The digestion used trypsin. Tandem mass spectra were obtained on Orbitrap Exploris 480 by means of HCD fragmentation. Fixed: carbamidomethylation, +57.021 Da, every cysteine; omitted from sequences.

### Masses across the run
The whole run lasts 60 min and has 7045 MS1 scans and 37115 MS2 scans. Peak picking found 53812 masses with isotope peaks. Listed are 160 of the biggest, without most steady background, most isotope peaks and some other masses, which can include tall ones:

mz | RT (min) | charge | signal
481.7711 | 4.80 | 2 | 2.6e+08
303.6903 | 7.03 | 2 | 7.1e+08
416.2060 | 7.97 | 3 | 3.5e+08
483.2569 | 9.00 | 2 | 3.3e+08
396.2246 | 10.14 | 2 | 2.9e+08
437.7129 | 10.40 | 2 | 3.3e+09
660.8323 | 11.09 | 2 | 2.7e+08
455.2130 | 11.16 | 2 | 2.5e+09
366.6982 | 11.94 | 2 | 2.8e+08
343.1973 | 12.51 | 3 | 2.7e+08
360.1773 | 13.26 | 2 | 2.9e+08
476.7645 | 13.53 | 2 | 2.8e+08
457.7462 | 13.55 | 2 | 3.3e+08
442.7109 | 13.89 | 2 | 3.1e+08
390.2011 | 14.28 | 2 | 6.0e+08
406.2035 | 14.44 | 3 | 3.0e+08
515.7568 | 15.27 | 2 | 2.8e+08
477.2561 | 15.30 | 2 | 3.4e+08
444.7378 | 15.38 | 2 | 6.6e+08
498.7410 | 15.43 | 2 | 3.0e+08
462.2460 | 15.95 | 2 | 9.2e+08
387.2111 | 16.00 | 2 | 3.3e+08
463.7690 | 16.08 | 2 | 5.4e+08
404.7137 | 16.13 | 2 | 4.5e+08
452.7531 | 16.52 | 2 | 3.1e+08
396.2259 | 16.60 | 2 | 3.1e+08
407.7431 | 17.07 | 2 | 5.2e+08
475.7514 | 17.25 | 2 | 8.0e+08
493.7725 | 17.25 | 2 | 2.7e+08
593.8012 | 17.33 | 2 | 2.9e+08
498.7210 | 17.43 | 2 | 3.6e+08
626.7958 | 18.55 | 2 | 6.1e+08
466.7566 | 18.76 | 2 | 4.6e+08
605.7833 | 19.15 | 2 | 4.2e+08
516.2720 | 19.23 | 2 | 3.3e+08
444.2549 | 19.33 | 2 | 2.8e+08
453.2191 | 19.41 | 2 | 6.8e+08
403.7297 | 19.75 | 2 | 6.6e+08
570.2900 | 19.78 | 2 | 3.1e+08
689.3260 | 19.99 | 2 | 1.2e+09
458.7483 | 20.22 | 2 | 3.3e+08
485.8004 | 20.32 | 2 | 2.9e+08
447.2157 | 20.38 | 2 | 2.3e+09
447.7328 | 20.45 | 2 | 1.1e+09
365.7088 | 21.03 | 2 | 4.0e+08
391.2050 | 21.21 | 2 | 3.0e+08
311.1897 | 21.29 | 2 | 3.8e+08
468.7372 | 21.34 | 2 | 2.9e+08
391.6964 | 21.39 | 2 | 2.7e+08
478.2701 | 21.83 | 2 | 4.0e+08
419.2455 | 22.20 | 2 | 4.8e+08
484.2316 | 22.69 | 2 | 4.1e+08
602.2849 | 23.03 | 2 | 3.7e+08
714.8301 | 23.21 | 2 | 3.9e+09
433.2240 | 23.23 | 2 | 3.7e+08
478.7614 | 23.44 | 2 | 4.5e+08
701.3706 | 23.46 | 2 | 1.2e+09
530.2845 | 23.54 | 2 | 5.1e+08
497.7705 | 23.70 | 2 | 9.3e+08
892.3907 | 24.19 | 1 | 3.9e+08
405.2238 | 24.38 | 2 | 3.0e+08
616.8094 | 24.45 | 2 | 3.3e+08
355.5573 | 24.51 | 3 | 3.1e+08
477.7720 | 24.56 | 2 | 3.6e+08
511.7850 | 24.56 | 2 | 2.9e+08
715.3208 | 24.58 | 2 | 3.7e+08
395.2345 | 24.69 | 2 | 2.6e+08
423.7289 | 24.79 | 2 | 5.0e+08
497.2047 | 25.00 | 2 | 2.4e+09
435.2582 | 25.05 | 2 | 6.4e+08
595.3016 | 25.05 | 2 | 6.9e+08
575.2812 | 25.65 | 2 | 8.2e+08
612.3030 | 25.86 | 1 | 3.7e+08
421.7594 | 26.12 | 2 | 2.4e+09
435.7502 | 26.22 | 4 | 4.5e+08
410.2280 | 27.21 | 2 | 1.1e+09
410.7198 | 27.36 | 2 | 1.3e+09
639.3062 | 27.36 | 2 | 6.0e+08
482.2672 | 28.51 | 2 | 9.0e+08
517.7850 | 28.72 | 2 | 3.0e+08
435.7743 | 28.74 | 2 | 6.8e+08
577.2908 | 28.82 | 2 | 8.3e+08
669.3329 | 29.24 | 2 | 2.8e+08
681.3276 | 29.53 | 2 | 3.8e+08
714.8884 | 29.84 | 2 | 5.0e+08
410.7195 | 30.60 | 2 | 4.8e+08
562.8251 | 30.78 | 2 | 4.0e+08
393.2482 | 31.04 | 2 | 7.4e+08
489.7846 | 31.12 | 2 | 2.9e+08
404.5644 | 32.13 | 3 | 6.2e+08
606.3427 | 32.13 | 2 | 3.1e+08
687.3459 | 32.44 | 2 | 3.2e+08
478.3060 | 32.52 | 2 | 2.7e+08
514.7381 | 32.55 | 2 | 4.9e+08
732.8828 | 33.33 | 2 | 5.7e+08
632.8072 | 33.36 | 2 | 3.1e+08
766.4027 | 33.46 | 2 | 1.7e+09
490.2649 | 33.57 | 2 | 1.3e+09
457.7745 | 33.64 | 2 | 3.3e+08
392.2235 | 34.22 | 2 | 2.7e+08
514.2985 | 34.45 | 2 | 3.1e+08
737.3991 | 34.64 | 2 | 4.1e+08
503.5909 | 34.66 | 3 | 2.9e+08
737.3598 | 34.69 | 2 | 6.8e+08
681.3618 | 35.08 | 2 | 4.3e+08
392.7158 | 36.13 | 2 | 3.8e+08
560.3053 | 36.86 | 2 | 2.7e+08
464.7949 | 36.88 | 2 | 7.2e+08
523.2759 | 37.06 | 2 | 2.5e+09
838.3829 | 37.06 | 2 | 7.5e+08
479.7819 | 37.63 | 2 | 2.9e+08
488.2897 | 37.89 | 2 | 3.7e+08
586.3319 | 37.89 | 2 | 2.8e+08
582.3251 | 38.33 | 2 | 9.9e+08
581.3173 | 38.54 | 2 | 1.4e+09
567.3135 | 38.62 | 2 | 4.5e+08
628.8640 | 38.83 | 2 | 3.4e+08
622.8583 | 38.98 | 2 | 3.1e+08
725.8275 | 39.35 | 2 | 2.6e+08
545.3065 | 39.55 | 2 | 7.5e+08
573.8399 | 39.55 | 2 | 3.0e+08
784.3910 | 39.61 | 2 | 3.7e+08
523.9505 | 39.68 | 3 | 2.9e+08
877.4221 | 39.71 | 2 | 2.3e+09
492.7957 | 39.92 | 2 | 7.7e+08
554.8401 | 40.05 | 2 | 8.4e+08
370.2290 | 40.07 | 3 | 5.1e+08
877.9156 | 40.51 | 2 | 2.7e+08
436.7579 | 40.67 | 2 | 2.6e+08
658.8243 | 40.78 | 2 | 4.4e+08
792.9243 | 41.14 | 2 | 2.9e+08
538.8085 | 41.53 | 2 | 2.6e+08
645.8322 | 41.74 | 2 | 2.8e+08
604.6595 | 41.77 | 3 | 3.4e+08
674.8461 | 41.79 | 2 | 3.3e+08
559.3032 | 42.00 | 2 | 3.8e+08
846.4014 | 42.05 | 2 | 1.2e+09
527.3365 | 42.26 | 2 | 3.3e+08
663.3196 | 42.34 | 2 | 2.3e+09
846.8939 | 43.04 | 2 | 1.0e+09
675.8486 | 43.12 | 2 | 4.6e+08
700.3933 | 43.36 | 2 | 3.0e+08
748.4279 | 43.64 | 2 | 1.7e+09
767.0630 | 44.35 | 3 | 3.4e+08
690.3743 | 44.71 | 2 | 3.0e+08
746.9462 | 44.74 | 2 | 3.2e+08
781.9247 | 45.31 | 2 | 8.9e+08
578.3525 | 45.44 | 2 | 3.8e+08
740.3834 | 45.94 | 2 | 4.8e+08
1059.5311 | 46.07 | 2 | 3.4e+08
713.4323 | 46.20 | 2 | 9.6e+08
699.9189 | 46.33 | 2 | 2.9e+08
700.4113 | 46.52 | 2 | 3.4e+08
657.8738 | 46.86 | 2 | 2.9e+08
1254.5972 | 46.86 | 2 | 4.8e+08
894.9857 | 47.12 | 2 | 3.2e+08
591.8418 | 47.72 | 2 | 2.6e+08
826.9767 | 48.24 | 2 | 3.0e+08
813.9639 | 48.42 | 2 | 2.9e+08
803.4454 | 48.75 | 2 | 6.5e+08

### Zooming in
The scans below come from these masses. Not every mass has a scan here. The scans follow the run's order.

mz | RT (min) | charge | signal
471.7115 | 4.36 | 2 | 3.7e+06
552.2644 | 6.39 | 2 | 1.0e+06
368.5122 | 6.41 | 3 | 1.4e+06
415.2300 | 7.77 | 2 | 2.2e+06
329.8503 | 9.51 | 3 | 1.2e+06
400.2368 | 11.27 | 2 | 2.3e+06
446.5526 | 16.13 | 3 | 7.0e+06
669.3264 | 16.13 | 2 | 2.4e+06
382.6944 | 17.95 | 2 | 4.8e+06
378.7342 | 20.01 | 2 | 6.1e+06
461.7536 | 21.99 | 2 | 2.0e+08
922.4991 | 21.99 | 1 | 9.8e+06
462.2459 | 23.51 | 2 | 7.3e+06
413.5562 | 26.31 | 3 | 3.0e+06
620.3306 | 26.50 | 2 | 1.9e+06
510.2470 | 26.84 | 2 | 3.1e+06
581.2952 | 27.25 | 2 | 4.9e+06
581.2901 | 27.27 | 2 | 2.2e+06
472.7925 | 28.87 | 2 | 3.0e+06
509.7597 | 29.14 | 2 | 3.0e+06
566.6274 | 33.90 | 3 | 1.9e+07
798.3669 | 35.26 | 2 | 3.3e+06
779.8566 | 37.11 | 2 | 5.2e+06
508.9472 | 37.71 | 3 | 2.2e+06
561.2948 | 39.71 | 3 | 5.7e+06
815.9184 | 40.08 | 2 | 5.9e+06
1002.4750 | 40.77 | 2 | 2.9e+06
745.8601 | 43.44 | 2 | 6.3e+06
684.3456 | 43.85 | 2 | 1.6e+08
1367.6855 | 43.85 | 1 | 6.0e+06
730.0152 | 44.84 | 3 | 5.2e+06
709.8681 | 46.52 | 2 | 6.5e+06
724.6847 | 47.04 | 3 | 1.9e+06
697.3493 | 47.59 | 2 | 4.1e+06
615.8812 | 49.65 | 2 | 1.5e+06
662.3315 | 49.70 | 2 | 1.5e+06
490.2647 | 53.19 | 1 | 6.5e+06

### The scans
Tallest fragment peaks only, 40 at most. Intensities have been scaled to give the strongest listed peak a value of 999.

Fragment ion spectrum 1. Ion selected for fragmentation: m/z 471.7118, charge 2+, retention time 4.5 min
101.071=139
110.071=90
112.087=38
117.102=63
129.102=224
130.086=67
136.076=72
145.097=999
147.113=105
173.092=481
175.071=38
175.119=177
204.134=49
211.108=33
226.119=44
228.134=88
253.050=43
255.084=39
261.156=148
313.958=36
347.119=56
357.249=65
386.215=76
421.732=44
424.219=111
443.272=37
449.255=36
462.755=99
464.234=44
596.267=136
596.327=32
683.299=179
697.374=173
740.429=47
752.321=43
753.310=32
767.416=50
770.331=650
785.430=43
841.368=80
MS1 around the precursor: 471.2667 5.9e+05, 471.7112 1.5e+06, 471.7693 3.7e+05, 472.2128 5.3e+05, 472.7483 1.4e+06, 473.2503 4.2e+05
Assignments: 129.10 [y1-H2O] | 130.09 [y1-NH3] | 136.08 [immonium Y] | 145.10 [a2] | 147.11 [y1] | 173.09 [b2] | 175.07 [internal SS] | 261.16 [y2] | 347.12 [internal SSGD] | 424.22 [y3] | 596.27 [y5] | 683.30 [y6] | 752.32 [y7-H2O] | 753.31 [y7-NH3] | 770.33 [y7] | 841.37 [y8]
ID: TASSGDYNK, probability 99%

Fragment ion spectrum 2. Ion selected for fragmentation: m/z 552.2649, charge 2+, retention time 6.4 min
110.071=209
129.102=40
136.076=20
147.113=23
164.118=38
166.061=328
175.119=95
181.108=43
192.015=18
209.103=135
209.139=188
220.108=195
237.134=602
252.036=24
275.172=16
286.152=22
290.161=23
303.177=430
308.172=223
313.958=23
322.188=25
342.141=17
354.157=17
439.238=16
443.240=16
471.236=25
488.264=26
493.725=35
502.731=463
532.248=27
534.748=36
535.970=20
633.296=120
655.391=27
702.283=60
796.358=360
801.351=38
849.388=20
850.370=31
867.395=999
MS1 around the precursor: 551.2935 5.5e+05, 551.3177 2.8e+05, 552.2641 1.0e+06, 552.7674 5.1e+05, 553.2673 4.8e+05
Assignments: 110.07 [immonium H] | 136.08 [immonium Y] | 175.12 [y1] | 181.11 [internal HA-CO] | 209.10 [internal HA] | 209.14 [a2] | 237.13 [b2] | 286.15 [y2-NH3] | 290.16 [b3-H2O] | 303.18 [y2] | 308.17 [b3] | 443.24 [a4] | 471.24 [b4] | 493.73 [y8-H2O++] | 502.73 [y8++] | 532.25 [y4] | 633.30 [y5] | 796.36 [y6] | 801.35 [b7] | 849.39 [y7-H2O] | 850.37 [y7-NH3] | 867.40 [y7]
ID: VHAYTNDQR, probability 99%

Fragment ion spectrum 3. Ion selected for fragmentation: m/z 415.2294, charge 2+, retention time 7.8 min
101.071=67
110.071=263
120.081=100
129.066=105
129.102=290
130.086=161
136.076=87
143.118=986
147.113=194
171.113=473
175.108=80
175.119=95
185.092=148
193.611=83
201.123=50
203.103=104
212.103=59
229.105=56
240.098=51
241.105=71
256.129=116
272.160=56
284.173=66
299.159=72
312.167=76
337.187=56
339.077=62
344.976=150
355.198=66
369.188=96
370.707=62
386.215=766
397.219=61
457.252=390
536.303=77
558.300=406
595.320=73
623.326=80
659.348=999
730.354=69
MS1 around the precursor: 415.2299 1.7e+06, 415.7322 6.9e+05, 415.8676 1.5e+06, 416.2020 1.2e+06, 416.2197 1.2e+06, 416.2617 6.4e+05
Assignments: 143.12 [a2] | 171.11 [b2] | 175.11 [internal TT-CO] | 175.12 [y1] | 185.09 [internal TT-H2O] | 193.61 [y4++] | 201.12 [internal VT] | 203.10 [internal TT] | 212.10 [internal PGG] | 272.16 [b3] | 355.20 [b4-H2O] | 369.19 [y4-NH3] | 370.71 [y8-H2O++] | 386.22 [y4] | 457.25 [y5] | 558.30 [y6] | 659.35 [y7]
ID: AVTTAPGGR, probability 99%

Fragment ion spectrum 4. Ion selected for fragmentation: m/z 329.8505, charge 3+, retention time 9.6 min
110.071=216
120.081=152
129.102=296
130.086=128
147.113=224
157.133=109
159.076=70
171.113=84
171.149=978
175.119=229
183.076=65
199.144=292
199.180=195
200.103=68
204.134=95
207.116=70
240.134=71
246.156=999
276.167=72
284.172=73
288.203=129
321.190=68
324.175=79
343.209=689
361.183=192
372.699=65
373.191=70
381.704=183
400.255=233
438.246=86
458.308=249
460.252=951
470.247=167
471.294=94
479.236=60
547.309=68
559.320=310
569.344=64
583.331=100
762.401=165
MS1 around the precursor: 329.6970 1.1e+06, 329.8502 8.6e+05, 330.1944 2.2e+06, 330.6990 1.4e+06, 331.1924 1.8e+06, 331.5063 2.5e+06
Assignments: 110.07 [immonium H] | 120.08 [immonium F] | 175.12 [y1] | 207.12 [y3++] | 240.13 [b2-H2O] | 276.17 [y2] | 324.18 [precursor-NH3+++] | 470.25 [y4] | 583.33 [y5]
ID: KEFLGHTR, probability 90%

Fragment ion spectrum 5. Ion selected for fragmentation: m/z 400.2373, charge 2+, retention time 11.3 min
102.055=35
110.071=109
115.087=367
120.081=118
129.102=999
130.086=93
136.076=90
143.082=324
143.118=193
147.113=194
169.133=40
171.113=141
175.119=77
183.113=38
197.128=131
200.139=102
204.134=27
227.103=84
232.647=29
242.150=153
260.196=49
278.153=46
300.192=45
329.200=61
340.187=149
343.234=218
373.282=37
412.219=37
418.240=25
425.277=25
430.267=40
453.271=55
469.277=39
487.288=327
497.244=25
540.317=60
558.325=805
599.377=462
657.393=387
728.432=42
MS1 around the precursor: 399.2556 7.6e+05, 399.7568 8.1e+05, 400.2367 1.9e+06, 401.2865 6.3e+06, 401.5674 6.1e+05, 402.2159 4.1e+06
Assignments: 115.09 [a2] | 129.10 [y1-H2O] | 130.09 [y1-NH3] | 143.08 [b2] | 143.12 [internal AV-CO] | 147.11 [y1] | 169.13 [internal PV-CO] | 171.11 [internal AV] | 197.13 [internal PV] | 242.15 [b3] | 329.20 [y7++] | 343.23 [y3] | 430.27 [y4] | 469.28 [y5-H2O] | 487.29 [y5] | 540.32 [y6-H2O] | 558.33 [y6] | 657.39 [y7] | 728.43 [y8]
ID: AAVAGSPVK, probability 99%

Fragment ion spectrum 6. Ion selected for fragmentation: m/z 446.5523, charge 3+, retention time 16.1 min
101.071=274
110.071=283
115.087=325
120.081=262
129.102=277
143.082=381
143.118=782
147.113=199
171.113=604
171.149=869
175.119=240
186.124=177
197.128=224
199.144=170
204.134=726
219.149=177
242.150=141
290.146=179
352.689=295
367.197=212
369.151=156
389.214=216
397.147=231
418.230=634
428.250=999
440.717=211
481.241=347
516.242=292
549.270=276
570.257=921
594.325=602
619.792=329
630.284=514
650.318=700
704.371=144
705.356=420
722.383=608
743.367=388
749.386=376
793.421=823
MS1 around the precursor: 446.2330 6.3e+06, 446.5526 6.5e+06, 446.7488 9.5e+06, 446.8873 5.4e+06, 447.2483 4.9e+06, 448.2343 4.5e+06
Assignments: 110.07 [immonium H] | 171.15 [a2] | 175.12 [y1] | 199.14 [b2] | 290.15 [y2] | 397.15 [internal GSDH] | 440.72 [y7++] | 516.24 [y4] | 570.26 [y10++] | 619.79 [y11++] | 630.28 [y5] | 743.37 [y6]
ID: VVGSDHINPEDR, probability 99%
Another precursor seems to contribute: AAVTMPSSK, 2+, precursor 446.23. Ions: 143.08 [b2] | 147.11 [y1] | 242.15 [b3] | 418.23 [y4] | 549.27 [y5] | 650.32 [y6] | 749.39 [y7]

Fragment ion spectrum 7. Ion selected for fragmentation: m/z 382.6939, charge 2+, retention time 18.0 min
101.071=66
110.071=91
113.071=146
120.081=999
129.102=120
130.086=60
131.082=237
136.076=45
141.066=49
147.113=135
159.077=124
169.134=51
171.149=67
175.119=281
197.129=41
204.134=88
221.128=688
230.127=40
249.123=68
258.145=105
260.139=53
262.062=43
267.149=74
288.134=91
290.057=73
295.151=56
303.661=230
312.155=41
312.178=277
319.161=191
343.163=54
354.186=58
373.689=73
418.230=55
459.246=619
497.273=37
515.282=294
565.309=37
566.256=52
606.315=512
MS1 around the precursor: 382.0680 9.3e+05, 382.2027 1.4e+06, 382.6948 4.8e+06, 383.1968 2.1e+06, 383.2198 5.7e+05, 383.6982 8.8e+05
Assignments: nothing assigned
ID: no confident match

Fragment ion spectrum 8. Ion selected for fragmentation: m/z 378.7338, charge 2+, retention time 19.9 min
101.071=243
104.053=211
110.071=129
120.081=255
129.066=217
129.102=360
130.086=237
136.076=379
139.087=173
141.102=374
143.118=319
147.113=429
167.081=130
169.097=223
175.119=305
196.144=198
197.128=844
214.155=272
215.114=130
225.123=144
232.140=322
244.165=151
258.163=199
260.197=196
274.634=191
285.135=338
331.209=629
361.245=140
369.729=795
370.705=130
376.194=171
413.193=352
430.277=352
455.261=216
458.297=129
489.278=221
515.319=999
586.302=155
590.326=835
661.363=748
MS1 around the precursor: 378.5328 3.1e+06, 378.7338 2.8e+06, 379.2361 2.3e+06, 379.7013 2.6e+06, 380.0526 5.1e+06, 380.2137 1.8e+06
Assignments: 101.07 [a1] | 129.10 [y1-H2O] | 130.09 [y1-NH3] | 147.11 [y1] | 214.16 [a2] | 225.12 [b2-NH3] | 258.16 [y5++] | 260.20 [y2] | 361.25 [y3] | 369.73 [precursor-H2O++] | 458.30 [y4] | 515.32 [y5]
ID: QIGPTLK, probability 98%

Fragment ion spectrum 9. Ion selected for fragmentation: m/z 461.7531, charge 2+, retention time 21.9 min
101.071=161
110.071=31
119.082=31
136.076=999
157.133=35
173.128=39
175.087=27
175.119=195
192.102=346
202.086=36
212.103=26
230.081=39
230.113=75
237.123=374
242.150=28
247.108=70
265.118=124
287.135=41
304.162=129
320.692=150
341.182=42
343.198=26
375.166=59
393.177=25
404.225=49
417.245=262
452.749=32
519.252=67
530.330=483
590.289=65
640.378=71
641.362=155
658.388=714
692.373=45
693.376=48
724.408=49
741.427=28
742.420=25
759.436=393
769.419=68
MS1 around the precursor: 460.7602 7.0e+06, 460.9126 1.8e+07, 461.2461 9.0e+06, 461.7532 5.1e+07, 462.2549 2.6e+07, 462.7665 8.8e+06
Assignments: 101.07 [immonium Q] | 136.08 [immonium Y] | 175.12 [y1] | 212.10 [internal TQ-H2O] | 230.11 [internal TQ] | 237.12 [a2] | 242.15 [internal QL] | 247.11 [b2-H2O] | 265.12 [b2] | 287.14 [y2-NH3] | 304.16 [y2] | 320.69 [y5-H2O++] | 343.20 [internal TQL] | 375.17 [b3-H2O] | 393.18 [b3] | 417.25 [y3] | 452.75 [precursor-H2O++] | 530.33 [y4] | 640.38 [y5-H2O] | 641.36 [y5-NH3] | 658.39 [y5] | 741.43 [y6-H2O] | 759.44 [y6]
ID: YTQLIER, probability 99%
Another precursor seems to contribute: ALLHAGEVADQTR, 3+, precursor 460.91. Ions: 404.23 [y3] | 519.25 [y4] | 590.29 [y5] | 692.37 [b7]

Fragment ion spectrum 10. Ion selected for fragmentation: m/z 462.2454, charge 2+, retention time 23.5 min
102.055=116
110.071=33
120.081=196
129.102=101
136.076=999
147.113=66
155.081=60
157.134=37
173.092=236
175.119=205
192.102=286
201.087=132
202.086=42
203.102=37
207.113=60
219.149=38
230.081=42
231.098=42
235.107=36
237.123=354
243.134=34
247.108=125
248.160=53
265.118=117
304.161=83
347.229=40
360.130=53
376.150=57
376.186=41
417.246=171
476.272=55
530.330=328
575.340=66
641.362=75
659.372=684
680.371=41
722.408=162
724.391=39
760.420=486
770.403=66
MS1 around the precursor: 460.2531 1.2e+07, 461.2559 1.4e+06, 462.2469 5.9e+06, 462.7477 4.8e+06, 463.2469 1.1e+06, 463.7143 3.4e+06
Compared with scan 9, this peptide measures about 0.98 Da heavier. Shared peaks include that scan's b2, y1, y2, y3 and y4. Moved by the same mass: scan 9's y5 to 659.37, y6 to 760.42.
Assignments: 102.06 [immonium E] | 136.08 [immonium Y] | 175.12 [y1] | 203.10 [internal TQ[Deamidated]-CO] | 231.10 [internal TQ[Deamidated]] | 237.12 [a2] | 243.13 [internal Q[Deamidated]L] | 247.11 [b2-H2O] | 265.12 [b2] | 304.16 [y2] | 376.15 [b3-H2O] | 417.25 [y3] | 530.33 [y4] | 641.36 [y5-H2O] | 659.37 [y5] | 760.42 [y6]
ID: YTQ[Deamidated]LIER, probability 99%

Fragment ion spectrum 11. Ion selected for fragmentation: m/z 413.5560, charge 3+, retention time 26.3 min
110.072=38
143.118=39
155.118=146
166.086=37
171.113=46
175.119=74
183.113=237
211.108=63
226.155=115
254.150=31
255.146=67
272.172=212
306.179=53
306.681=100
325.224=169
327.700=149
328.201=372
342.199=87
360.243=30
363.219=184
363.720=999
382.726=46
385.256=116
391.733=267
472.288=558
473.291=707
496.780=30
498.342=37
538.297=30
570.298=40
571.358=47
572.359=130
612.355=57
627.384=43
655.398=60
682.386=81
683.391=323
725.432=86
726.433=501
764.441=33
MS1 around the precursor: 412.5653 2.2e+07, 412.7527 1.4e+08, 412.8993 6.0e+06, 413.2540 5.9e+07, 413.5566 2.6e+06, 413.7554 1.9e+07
Assignments: 110.07 [immonium H] | 175.12 [y1] | 183.11 [b2-CH4SO] | 255.15 [y2-NH3] | 272.17 [y2] | 382.73 [y6++] | 385.26 [y3] | 496.78 [y8++] | 498.34 [y4] | 538.30 [y9-CH4SO++] | 570.30 [y9++] | 627.38 [y5] | 764.44 [y6]
ID: VM[Oxidation]VEHEILPR, probability 90%

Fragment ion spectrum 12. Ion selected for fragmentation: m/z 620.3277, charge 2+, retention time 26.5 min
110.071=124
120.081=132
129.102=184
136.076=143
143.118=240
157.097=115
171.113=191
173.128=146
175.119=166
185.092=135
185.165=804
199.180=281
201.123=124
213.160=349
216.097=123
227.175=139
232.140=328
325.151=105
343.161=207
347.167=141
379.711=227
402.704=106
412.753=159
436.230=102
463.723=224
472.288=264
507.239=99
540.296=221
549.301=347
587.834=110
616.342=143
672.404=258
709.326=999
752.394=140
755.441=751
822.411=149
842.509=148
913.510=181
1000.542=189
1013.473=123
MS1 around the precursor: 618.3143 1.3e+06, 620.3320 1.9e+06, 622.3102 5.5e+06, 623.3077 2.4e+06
Assignments: nothing assigned
ID: unassigned

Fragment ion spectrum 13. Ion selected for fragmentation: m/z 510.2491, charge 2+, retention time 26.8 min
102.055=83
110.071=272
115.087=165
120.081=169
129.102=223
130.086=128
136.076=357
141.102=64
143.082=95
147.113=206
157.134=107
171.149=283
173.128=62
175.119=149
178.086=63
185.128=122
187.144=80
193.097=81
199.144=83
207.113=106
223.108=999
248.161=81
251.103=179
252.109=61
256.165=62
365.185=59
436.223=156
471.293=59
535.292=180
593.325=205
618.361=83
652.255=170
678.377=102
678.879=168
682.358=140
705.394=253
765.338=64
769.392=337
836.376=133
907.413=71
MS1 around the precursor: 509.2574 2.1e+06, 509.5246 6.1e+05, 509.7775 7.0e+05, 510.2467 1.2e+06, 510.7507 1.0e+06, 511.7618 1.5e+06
Assignments: 120.08 [immonium F] | 129.10 [y1-H2O] | 130.09 [y1-NH3] | 136.08 [immonium Y] | 147.11 [y1] | 223.11 [a2] | 251.10 [b2] | 365.19 [y3] | 436.22 [y4] | 471.29 [y5-CH4SO] | 535.29 [y5] | 618.36 [y6-CH4SO] | 682.36 [y6] | 705.39 [y7-CH4SO] | 769.39 [y7]
ID: SYSFVAM[Oxidation]AK, probability 99%

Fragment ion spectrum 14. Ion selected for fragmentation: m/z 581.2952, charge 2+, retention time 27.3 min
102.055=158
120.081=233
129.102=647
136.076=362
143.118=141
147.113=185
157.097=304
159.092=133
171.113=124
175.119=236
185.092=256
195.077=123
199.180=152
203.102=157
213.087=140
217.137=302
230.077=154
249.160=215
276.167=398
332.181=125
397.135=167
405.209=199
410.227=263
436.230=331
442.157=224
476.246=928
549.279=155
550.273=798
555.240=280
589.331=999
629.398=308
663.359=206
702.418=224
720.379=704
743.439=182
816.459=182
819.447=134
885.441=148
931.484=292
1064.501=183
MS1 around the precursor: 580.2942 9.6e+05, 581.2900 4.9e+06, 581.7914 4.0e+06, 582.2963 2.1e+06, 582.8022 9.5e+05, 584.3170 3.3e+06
Assignments: 102.06 [a1] | 175.12 [y1] | 203.10 [a2] | 213.09 [b2-H2O] | 276.17 [y2] | 405.21 [y3] | 442.16 [b4-H2O] | 476.25 [y4] | 555.24 [b5-H2O] | 589.33 [y5] | 702.42 [y6] | 816.46 [y7] | 931.48 [y8]
ID: ETDNLLAETR, probability 90%

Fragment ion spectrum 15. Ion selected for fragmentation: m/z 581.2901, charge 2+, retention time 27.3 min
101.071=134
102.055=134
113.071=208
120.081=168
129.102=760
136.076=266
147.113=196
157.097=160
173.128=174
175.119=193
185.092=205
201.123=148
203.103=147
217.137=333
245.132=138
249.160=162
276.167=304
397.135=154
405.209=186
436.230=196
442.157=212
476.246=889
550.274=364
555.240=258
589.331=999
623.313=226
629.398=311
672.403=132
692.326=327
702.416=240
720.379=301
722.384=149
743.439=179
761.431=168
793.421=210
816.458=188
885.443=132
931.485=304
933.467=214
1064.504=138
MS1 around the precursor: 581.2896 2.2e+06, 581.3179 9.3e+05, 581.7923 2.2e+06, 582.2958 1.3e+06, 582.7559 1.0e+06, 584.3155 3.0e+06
The same precursor as scan 14 and at about the same time. Recurring here: that scan's y1, y2, y3, y4, y5, y6, y7 and y8.
Assignments: 102.06 [a1] | 175.12 [y1] | 203.10 [a2] | 276.17 [y2] | 405.21 [y3] | 442.16 [b4-H2O] | 476.25 [y4] | 555.24 [b5-H2O] | 589.33 [y5] | 702.42 [y6] | 816.46 [y7] | 931.49 [y8]
ID: ETDNLLAETR, probability 99%

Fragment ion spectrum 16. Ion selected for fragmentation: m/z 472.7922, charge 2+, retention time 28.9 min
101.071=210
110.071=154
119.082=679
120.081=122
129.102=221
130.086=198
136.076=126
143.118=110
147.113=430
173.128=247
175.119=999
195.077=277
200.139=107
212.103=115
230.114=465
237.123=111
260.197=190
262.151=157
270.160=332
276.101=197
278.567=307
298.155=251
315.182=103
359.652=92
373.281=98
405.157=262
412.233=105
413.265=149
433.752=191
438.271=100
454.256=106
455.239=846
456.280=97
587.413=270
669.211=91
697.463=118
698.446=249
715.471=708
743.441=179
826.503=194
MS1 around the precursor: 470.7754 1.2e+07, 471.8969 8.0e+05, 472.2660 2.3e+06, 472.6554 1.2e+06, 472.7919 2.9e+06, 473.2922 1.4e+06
Assignments: 101.07 [immonium Q] | 129.10 [y1-H2O] | 130.09 [y1-NH3] | 147.11 [y1] | 212.10 [b2-H2O] | 230.11 [b2] | 260.20 [y2] | 373.28 [y3] | 413.27 [y7-H2O++] | 456.28 [internal QITL] | 587.41 [y5] | 697.46 [y6-H2O] | 698.45 [y6-NH3] | 715.47 [y6] | 826.50 [y7-NH3]
ID: TQQITLIK, probability 99%

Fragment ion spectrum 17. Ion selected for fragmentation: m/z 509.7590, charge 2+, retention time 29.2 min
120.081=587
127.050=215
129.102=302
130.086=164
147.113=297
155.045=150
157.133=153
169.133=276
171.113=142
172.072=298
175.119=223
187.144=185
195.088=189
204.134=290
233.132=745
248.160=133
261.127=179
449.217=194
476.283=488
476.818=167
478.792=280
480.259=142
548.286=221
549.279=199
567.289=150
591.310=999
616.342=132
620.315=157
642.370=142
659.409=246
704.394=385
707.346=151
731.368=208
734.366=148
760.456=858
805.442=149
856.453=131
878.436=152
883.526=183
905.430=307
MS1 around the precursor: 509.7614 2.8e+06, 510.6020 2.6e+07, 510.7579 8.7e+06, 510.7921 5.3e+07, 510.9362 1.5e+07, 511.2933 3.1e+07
Assignments: 129.10 [y1-H2O] | 130.09 [y1-NH3] | 147.11 [y1] | 171.11 [b2] | 449.22 [y4] | 548.29 [y5] | 734.37 [y6] | 905.43 [y8]
ID: LGNWVCAAK, probability 90%

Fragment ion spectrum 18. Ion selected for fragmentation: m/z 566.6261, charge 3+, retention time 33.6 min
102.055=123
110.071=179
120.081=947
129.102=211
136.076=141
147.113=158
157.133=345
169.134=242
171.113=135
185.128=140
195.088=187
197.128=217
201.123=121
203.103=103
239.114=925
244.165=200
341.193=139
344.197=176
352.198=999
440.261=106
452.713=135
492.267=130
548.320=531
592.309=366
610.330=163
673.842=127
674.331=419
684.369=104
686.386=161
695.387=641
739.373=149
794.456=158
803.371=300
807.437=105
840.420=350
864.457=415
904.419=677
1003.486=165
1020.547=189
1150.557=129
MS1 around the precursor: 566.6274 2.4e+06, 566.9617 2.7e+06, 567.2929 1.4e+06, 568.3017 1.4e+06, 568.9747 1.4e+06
Assignments: 102.06 [immonium E] | 110.07 [immonium H] | 120.08 [immonium F] | 129.10 [y1-H2O] | 147.11 [y1] | 169.13 [internal PV-CO] | 195.09 [internal GH] | 197.13 [internal PV] | 201.12 [internal VT] | 239.11 [b2] | 341.19 [y3] | 344.20 [internal PVF] | 352.20 [b3] | 440.26 [y4] | 452.71 [y8++] | 548.32 [b5] | 610.33 [y6-CH4SO] | 673.84 [y12++] | 674.33 [y6] | 695.39 [b6] | 739.37 [y7-CH4SO] | 794.46 [b7] | 803.37 [y7] | 840.42 [y8-CH4SO] | 904.42 [y8] | 1003.49 [y9] | 1150.56 [y10]
ID: THIPVFVTESM[Oxidation]VGHK, probability 99%

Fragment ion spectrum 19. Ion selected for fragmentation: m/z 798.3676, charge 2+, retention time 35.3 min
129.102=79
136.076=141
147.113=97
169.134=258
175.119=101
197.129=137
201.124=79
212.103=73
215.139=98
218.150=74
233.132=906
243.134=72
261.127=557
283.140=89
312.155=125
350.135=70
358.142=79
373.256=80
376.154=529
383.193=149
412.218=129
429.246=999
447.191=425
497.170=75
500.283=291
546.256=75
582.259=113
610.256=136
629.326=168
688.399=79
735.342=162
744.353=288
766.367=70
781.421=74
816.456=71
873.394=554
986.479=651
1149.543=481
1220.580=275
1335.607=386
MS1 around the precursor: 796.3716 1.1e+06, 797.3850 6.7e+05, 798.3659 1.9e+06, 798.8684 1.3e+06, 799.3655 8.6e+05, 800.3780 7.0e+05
Assignments: 129.10 [y1-H2O] | 136.08 [immonium Y] | 147.11 [y1] | 197.13 [b2-CH4SO] | 201.12 [y2-NH3] | 212.10 [internal PN] | 215.14 [internal LE-CO] | 218.15 [y2] | 233.13 [a2] | 243.13 [internal LE] | 261.13 [b2] | 283.14 [internal APN] | 312.16 [b3-CH4SO] | 350.14 [internal DAY] | 358.14 [b3-H2O] | 376.15 [b3] | 383.19 [b4-CH4SO] | 412.22 [y4-NH3] | 429.25 [y4] | 447.19 [b4] | 500.28 [y5] | 546.26 [b5-CH4SO] | 582.26 [a5] | 610.26 [b5] | 629.33 [y6] | 744.35 [y7] | 766.37 [precursor-CH4SO++] | 873.39 [y8] | 986.48 [y9] | 1149.54 [y10] | 1220.58 [y11] | 1335.61 [y12]
ID: M[Oxidation]LDAYLEDEAPNAK, probability 99%

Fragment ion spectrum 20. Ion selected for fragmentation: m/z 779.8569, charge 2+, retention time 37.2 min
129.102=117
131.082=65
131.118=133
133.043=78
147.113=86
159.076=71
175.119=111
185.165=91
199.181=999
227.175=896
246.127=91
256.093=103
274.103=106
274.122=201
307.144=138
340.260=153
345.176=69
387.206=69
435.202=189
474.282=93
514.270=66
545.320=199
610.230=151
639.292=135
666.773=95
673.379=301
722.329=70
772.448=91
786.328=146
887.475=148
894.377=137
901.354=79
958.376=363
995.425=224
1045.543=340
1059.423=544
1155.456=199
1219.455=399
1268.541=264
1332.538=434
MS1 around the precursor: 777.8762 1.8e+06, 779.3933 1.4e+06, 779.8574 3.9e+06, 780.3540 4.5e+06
Assignments: 129.10 [y1-H2O] | 131.08 [internal TG-CO] | 133.04 [immonium C(cam)] | 147.11 [y1] | 159.08 [internal TG] | 199.18 [a2] | 227.18 [b2] | 246.13 [internal LC-CO] | 256.09 [internal TGD-H2O] | 274.10 [internal TGD] | 274.12 [internal LC] | 307.14 [y2] | 340.26 [b3] | 387.21 [internal ILC] | 435.20 [y4] | 610.23 [y11++] | 639.29 [y6] | 666.77 [y12++] | 722.33 [y7-CH4SO] | 786.33 [y7] | 894.38 [y9-CH4SO] | 901.35 [y8] | 958.38 [y9] | 995.43 [y10-CH4SO] | 1059.42 [y10] | 1155.46 [y11-CH4SO] | 1219.46 [y11] | 1268.54 [y12-CH4SO] | 1332.54 [y12]
ID: IILCTGDM[Oxidation]GFGACK, probability 99%

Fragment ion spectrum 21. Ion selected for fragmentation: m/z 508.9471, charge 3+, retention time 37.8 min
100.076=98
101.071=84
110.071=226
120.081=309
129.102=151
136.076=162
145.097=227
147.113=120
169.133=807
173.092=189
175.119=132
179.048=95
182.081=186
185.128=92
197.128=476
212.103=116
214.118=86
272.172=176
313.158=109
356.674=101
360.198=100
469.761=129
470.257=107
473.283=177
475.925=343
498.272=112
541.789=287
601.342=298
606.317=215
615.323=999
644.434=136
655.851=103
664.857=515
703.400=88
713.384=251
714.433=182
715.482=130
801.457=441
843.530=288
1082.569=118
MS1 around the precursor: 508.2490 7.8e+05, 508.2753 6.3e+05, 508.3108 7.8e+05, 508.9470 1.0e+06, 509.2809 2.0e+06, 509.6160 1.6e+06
Assignments: 101.07 [immonium Q] | 110.07 [immonium H] | 120.08 [immonium F] | 169.13 [a2] | 175.12 [y1] | 197.13 [b2] | 360.20 [y3] | 469.76 [y8++] | 473.28 [y4] | 475.93 [y13+++] | 498.27 [y9++] | 541.79 [y10++] | 601.34 [y5] | 606.32 [y11-H2O++] | 615.32 [y11++] | 655.85 [y12-H2O++] | 664.86 [y12++] | 713.38 [y13++] | 801.46 [y7] | 1082.57 [y10]
ID: VPVFSGHSLQINAR, probability 99%

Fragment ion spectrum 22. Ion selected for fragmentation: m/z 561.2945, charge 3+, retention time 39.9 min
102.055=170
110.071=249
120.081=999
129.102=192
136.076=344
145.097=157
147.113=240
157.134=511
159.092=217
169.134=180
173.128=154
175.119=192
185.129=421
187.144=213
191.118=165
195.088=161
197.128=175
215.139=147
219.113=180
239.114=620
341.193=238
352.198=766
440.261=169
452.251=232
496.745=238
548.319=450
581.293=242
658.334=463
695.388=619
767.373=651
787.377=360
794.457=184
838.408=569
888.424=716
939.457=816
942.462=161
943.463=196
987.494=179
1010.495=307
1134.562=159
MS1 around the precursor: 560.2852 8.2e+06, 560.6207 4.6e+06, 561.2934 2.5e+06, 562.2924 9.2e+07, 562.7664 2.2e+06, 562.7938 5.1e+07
Compared with scan 18, the neutral mass is about 15.99 Da lighter. Shared peaks include that scan's b2, b3, b5, b6, b7, y1, y3 and y4. Moved by the same mass: that scan's y6 to 658.33, y7 to 787.38, y8 to 888.42, y9 to 987.49, y10 to 1134.56.
Assignments: 102.06 [immonium E] | 110.07 [immonium H] | 120.08 [immonium F] | 129.10 [y1-H2O] | 147.11 [y1] | 169.13 [internal PV-CO] | 195.09 [internal GH] | 197.13 [internal PV] | 239.11 [b2] | 341.19 [y3] | 352.20 [b3] | 440.26 [y4] | 548.32 [b5] | 658.33 [y6] | 695.39 [b6] | 787.38 [y7] | 794.46 [b7] | 888.42 [y8] | 987.49 [y9] | 1134.56 [y10]
ID: THIPVFVTESMVGHK, probability 99%
Another precursor seems to contribute: LATAWEGFTK, 2+, precursor 562.29. Ions: 185.13 [b2] | 452.25 [y4] | 581.29 [y5] | 767.37 [y6] | 838.41 [y7] | 939.46 [y8] | 1010.50 [y9]

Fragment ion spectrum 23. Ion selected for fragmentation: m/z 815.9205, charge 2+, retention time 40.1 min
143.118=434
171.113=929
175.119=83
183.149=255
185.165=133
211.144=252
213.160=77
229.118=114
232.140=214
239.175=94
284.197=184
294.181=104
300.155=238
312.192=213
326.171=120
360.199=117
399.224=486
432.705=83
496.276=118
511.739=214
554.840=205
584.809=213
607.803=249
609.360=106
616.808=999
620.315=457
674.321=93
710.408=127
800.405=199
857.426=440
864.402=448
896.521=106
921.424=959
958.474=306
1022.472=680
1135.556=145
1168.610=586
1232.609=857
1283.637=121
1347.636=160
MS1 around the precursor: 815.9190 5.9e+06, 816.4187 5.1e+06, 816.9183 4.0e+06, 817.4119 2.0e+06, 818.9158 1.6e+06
Assignments: 143.12 [a2] | 171.11 [b2] | 175.12 [y1] | 183.15 [internal PL-CO] | 211.14 [internal PL] | 229.12 [internal LD] | 232.14 [y2] | 284.20 [b3] | 294.18 [internal PLT-H2O] | 300.16 [internal ALD] | 312.19 [internal PLT] | 326.17 [internal LDP] | 360.20 [y3] | 399.22 [b4] | 432.71 [y7++] | 496.28 [b5] | 511.74 [y9++] | 584.81 [y11-CH4SO++] | 607.80 [y11-H2O++] | 609.36 [b6] | 616.81 [y11++] | 620.32 [y5] | 674.32 [y12++] | 710.41 [b7] | 800.41 [y7-CH4SO] | 857.43 [y8-CH4SO] | 864.40 [y7] | 921.42 [y8] | 958.47 [y9-CH4SO] | 1022.47 [y9] | 1135.56 [y10] | 1168.61 [y11-CH4SO] | 1232.61 [y11] | 1283.64 [y12-CH4SO] | 1347.64 [y12]
ID: VALDPLTGPM[Oxidation]PYQGR, probability 90%

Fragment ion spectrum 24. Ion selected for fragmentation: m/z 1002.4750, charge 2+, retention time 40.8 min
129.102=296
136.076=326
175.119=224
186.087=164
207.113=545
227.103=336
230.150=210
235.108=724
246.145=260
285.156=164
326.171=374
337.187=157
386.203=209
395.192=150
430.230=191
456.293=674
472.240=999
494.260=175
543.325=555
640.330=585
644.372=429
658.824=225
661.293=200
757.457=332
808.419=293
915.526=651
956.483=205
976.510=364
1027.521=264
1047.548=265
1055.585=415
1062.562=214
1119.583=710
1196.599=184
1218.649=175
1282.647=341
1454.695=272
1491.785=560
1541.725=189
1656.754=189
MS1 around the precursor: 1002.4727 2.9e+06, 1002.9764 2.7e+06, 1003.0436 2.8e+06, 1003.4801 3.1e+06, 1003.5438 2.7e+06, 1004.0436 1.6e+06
Assignments: 136.08 [immonium Y] | 175.12 [y1] | 207.11 [a2] | 235.11 [b2] | 456.29 [y4] | 543.33 [y5] | 644.37 [y6] | 757.46 [y7] | 915.53 [y9] | 1055.59 [y11-CH4SO] | 1062.56 [y10] | 1119.58 [y11] | 1218.65 [y12-CH4SO] | 1282.65 [y12] | 1454.70 [y14] | 1541.73 [y15] | 1656.75 [y16]
ID: AYLDSGDYGM[Oxidation]GTLTSPIAR, probability 99%

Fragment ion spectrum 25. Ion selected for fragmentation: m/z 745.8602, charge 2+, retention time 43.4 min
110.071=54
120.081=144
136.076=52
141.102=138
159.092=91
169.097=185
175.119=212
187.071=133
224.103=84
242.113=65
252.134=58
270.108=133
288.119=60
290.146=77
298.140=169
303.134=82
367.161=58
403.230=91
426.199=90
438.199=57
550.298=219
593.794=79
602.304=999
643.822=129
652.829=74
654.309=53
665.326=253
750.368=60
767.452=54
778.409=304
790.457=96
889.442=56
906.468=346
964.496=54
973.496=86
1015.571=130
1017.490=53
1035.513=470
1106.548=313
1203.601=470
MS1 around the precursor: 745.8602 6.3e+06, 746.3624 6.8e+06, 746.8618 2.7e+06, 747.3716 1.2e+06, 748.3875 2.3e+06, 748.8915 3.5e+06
Assignments: 120.08 [immonium F] | 141.10 [internal PA-CO] | 169.10 [internal PA] | 175.12 [y1] | 187.07 [b2] | 270.11 [b3-H2O] | 288.12 [b3] | 290.15 [y2] | 298.14 [internal PAE] | 367.16 [b4-H2O] | 403.23 [y3] | 426.20 [internal PAEQ] | 438.20 [b5-H2O] | 550.30 [y4] | 593.79 [y10-NH3++] | 602.30 [y10++] | 643.82 [y11-H2O++] | 652.83 [y11++] | 654.31 [internal PAEQLD] | 665.33 [y5] | 778.41 [y6] | 889.44 [y7-NH3] | 906.47 [y7] | 1035.51 [y8] | 1106.55 [y9] | 1203.60 [y10]
ID: EGTPAEQLDFLDR, probability 99%

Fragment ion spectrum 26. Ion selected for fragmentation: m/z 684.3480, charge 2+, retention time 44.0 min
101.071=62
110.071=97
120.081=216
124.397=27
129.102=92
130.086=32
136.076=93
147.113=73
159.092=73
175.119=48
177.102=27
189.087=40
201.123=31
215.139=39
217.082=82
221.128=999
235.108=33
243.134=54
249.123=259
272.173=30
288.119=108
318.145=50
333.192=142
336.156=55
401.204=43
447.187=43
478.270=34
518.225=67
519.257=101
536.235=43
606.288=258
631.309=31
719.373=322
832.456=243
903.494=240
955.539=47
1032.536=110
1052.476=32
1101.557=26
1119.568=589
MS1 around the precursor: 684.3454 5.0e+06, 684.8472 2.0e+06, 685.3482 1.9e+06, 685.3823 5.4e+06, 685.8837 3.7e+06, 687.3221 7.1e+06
Assignments: 120.08 [immonium F] | 129.10 [y1-H2O] | 130.09 [y1-NH3] | 147.11 [y1] | 159.09 [immonium W] | 189.09 [internal SE-CO] | 201.12 [internal IS] | 217.08 [internal SE] | 221.13 [a2] | 235.11 [internal FS] | 249.12 [b2] | 288.12 [internal SEA] | 318.15 [b3-H2O] | 333.19 [y2] | 336.16 [b3] | 401.20 [internal SEAI] | 447.19 [b4-H2O] | 518.23 [b5-H2O] | 519.26 [y4] | 536.24 [b5] | 606.29 [y5] | 631.31 [b6-H2O] | 719.37 [y6] | 832.46 [y7] | 903.49 [y8] | 1032.54 [y9] | 1101.56 [y10-H2O] | 1119.57 [y10]
ID: TFSEAIISGEWK, probability 99%

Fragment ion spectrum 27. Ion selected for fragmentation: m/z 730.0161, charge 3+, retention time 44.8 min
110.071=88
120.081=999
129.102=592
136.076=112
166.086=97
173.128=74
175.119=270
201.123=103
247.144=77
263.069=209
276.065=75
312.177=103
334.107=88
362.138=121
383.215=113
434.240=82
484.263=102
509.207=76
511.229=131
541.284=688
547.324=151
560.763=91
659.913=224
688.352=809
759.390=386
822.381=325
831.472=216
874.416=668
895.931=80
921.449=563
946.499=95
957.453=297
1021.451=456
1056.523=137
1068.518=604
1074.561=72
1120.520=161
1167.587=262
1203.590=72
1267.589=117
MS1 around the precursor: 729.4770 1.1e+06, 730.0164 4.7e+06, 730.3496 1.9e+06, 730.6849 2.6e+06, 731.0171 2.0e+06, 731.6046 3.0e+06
Assignments: 110.07 [immonium H] | 120.08 [immonium F] | 136.08 [immonium Y] | 175.12 [y1] | 247.14 [internal VF] | 263.07 [internal M[Oxidation]D] | 276.07 [internal CD] | 312.18 [y2] | 334.11 [internal M[Oxidation]DA] | 362.14 [internal VM[Oxidation]D] | 383.22 [y3] | 434.24 [b4] | 484.26 [y4] | 509.21 [internal FVM[Oxidation]D] | 511.23 [y9++] | 541.28 [y5] | 547.32 [b5] | 560.76 [y10++] | 688.35 [y6] | 759.39 [y7] | 822.38 [b7] | 874.42 [y8] | 921.45 [b8] | 957.45 [y9-CH4SO] | 1021.45 [y9] | 1056.52 [y10-CH4SO] | 1068.52 [b9] | 1120.52 [y10] | 1167.59 [b10] | 1203.59 [y11-CH4SO] | 1267.59 [y11]
ID: KYAALCDVFVM[Oxidation]DAFGTAHR, probability 99%

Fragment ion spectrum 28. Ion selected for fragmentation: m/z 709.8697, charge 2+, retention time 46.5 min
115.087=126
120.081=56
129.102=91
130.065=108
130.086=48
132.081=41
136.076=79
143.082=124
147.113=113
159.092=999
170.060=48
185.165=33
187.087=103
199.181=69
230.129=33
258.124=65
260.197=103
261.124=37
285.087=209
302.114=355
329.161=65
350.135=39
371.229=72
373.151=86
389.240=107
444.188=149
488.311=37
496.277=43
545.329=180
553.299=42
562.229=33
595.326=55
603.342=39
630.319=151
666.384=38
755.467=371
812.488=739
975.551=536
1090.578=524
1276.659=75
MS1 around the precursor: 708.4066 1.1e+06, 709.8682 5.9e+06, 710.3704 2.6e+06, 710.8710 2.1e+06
Assignments: 115.09 [a2] | 129.10 [y1-H2O] | 130.09 [y1-NH3] | 136.08 [immonium Y] | 143.08 [b2] | 147.11 [y1] | 159.09 [immonium W] | 230.13 [internal AW-CO] | 258.12 [internal AW] | 260.20 [y2] | 302.11 [internal WD] | 329.16 [b3] | 371.23 [y3-H2O] | 373.15 [internal AWD] | 389.24 [y3] | 444.19 [b4] | 488.31 [y4] | 496.28 [internal PLGVE] | 545.33 [y5] | 630.32 [y11-NH3++] | 755.47 [y7] | 812.49 [y8] | 975.55 [y9] | 1090.58 [y10] | 1276.66 [y11]
ID: AAWDYGPLGVELK, probability 99%

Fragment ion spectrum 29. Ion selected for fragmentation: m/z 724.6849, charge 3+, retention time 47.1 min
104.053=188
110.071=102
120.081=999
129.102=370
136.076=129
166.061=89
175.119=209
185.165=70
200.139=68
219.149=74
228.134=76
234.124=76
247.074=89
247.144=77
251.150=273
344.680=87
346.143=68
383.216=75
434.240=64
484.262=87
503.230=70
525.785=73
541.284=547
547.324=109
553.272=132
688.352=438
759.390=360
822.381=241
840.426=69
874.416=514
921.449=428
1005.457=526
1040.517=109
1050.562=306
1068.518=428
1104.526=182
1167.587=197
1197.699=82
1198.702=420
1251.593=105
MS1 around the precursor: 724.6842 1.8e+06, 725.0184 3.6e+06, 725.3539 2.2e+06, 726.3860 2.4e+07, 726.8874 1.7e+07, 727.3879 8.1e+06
Compared with scan 27, this peptide measures about 15.99 Da lighter. Shared peaks include that scan's b10, y1, y3, y4, y5, y6, y7 and y8. Shifted by that mass, divided by the ion's charge: scan 27's y9 to 1005.46, y9++ to 503.23, y10 to 1104.53, y11 to 1251.59.
Assignments: 104.05 [immonium M] | 110.07 [immonium H] | 120.08 [immonium F] | 136.08 [immonium Y] | 175.12 [y1] | 219.15 [internal VF-CO] | 234.12 [y4-NH3++] | 247.07 [internal MD] | 247.14 [internal VF] | 344.68 [y6++] | 346.14 [internal VMD] | 383.22 [y3] | 434.24 [b4] | 484.26 [y4] | 503.23 [y9++] | 541.28 [y5] | 547.32 [b5] | 688.35 [y6] | 759.39 [y7] | 822.38 [b7] | 874.42 [y8] | 921.45 [b8] | 1005.46 [y9] | 1040.52 [a9] | 1068.52 [b9] | 1104.53 [y10] | 1167.59 [b10] | 1251.59 [y11]
ID: KYAALCDVFVMDAFGTAHR, probability 99%

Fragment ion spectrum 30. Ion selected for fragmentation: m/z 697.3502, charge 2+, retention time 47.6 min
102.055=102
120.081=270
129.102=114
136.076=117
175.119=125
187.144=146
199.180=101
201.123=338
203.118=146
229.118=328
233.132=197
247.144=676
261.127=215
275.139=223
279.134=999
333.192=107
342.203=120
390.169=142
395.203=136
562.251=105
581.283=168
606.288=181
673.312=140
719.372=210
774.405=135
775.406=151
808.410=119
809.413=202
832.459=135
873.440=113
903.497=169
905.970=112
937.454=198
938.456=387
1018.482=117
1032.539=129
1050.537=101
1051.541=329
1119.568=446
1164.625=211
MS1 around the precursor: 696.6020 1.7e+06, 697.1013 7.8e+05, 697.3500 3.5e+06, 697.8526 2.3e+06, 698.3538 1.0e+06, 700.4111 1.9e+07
Compared with scan 26, this peptide measures about 26.00 Da heavier. Shared peaks include that scan's y2, y5, y6, y7, y8, y9 and y10. Shifted by that mass: scan 26's b5 to 562.25.
Assignments: 102.06 [immonium E] | 120.08 [immonium F] | 129.10 [y1-H2O] | 247.14 [a2] | 275.14 [b2] | 333.19 [y2] | 562.25 [b5] | 606.29 [y5] | 719.37 [y6] | 832.46 [y7] | 903.50 [y8] | 1032.54 [y9] | 1119.57 [y10]
ID: [Delta:H(2)C(2)]-TFSEAIISGEWK, probability 55%

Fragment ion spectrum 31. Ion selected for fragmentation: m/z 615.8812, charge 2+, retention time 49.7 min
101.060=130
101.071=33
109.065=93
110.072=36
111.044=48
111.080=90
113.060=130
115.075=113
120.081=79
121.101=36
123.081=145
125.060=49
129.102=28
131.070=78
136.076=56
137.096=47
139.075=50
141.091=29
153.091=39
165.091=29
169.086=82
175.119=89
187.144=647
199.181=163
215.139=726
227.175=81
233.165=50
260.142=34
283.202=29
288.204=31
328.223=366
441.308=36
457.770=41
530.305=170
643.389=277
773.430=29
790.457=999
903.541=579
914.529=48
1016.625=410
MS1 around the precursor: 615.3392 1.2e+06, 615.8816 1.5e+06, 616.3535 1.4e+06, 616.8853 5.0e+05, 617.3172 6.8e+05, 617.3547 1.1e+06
Assignments: 101.07 [immonium Q] | 120.08 [immonium F] | 175.12 [y1] | 187.14 [a2] | 199.18 [internal LL-CO] | 215.14 [b2] | 227.18 [internal LL] | 288.20 [y2] | 328.22 [b3] | 441.31 [b4] | 530.31 [y4] | 643.39 [y5] | 773.43 [y6-NH3] | 790.46 [y6] | 903.54 [y7] | 1016.63 [y8]
ID: TLLIFINQIR, probability 99%

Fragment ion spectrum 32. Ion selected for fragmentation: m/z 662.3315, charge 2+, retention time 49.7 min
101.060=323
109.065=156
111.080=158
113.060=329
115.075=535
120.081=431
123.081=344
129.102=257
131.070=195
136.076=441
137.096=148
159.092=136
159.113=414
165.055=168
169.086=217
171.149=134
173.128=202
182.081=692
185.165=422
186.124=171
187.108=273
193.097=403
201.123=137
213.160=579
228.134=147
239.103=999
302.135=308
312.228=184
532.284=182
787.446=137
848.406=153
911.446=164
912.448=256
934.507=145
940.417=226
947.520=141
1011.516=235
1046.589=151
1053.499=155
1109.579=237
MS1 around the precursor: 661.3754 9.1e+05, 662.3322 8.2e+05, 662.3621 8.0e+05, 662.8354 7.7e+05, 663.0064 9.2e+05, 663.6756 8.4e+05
Assignments: 136.08 [immonium Y] | 159.09 [immonium W] | 159.11 [a2] | 182.08 [y1] | 187.11 [b2] | 228.13 [internal AGV] | 239.10 [y2] | 302.14 [b3] | 911.45 [b9-H2O]
ID: SVDVGTWIAGVGY, probability 60%

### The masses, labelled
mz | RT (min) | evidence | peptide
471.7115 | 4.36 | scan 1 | TASSGDYNK
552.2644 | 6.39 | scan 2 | VHAYTNDQR
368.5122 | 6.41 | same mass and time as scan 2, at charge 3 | VHAYTNDQR
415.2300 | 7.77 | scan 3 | AVTTAPGGR
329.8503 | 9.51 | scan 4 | KEFLGHTR
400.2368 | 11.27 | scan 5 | AAVAGSPVK
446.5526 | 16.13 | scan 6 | VVGSDHINPEDR
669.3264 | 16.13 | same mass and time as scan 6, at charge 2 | VVGSDHINPEDR
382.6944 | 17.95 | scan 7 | unlabelled
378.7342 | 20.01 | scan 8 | QIGPTLK
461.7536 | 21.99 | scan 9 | YTQLIER
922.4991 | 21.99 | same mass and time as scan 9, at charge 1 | YTQLIER
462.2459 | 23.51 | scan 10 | YTQ[Deamidated]LIER
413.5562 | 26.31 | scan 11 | VM[Oxidation]VEHEILPR
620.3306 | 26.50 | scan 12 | unlabelled
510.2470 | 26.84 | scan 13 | SYSFVAM[Oxidation]AK
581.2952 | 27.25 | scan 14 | ETDNLLAETR
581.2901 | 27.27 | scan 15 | ETDNLLAETR
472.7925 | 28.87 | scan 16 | TQQITLIK
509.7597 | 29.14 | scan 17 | LGNWVCAAK
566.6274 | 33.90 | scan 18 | THIPVFVTESM[Oxidation]VGHK
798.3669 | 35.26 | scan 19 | M[Oxidation]LDAYLEDEAPNAK
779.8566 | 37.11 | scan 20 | IILCTGDM[Oxidation]GFGACK
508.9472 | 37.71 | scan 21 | VPVFSGHSLQINAR
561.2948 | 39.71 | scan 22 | THIPVFVTESMVGHK
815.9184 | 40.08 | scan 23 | VALDPLTGPM[Oxidation]PYQGR
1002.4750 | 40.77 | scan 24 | AYLDSGDYGM[Oxidation]GTLTSPIAR
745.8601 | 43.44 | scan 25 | EGTPAEQLDFLDR
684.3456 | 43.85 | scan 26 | TFSEAIISGEWK
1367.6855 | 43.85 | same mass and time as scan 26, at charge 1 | TFSEAIISGEWK
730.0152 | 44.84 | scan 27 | KYAALCDVFVM[Oxidation]DAFGTAHR
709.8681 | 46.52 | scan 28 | AAWDYGPLGVELK
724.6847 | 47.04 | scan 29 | KYAALCDVFVMDAFGTAHR
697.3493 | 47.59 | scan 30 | [Delta:H(2)C(2)]-TFSEAIISGEWK (uncertain)
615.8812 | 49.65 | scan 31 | TLLIFINQIR
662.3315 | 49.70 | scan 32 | SVDVGTWIAGVGY (uncertain)
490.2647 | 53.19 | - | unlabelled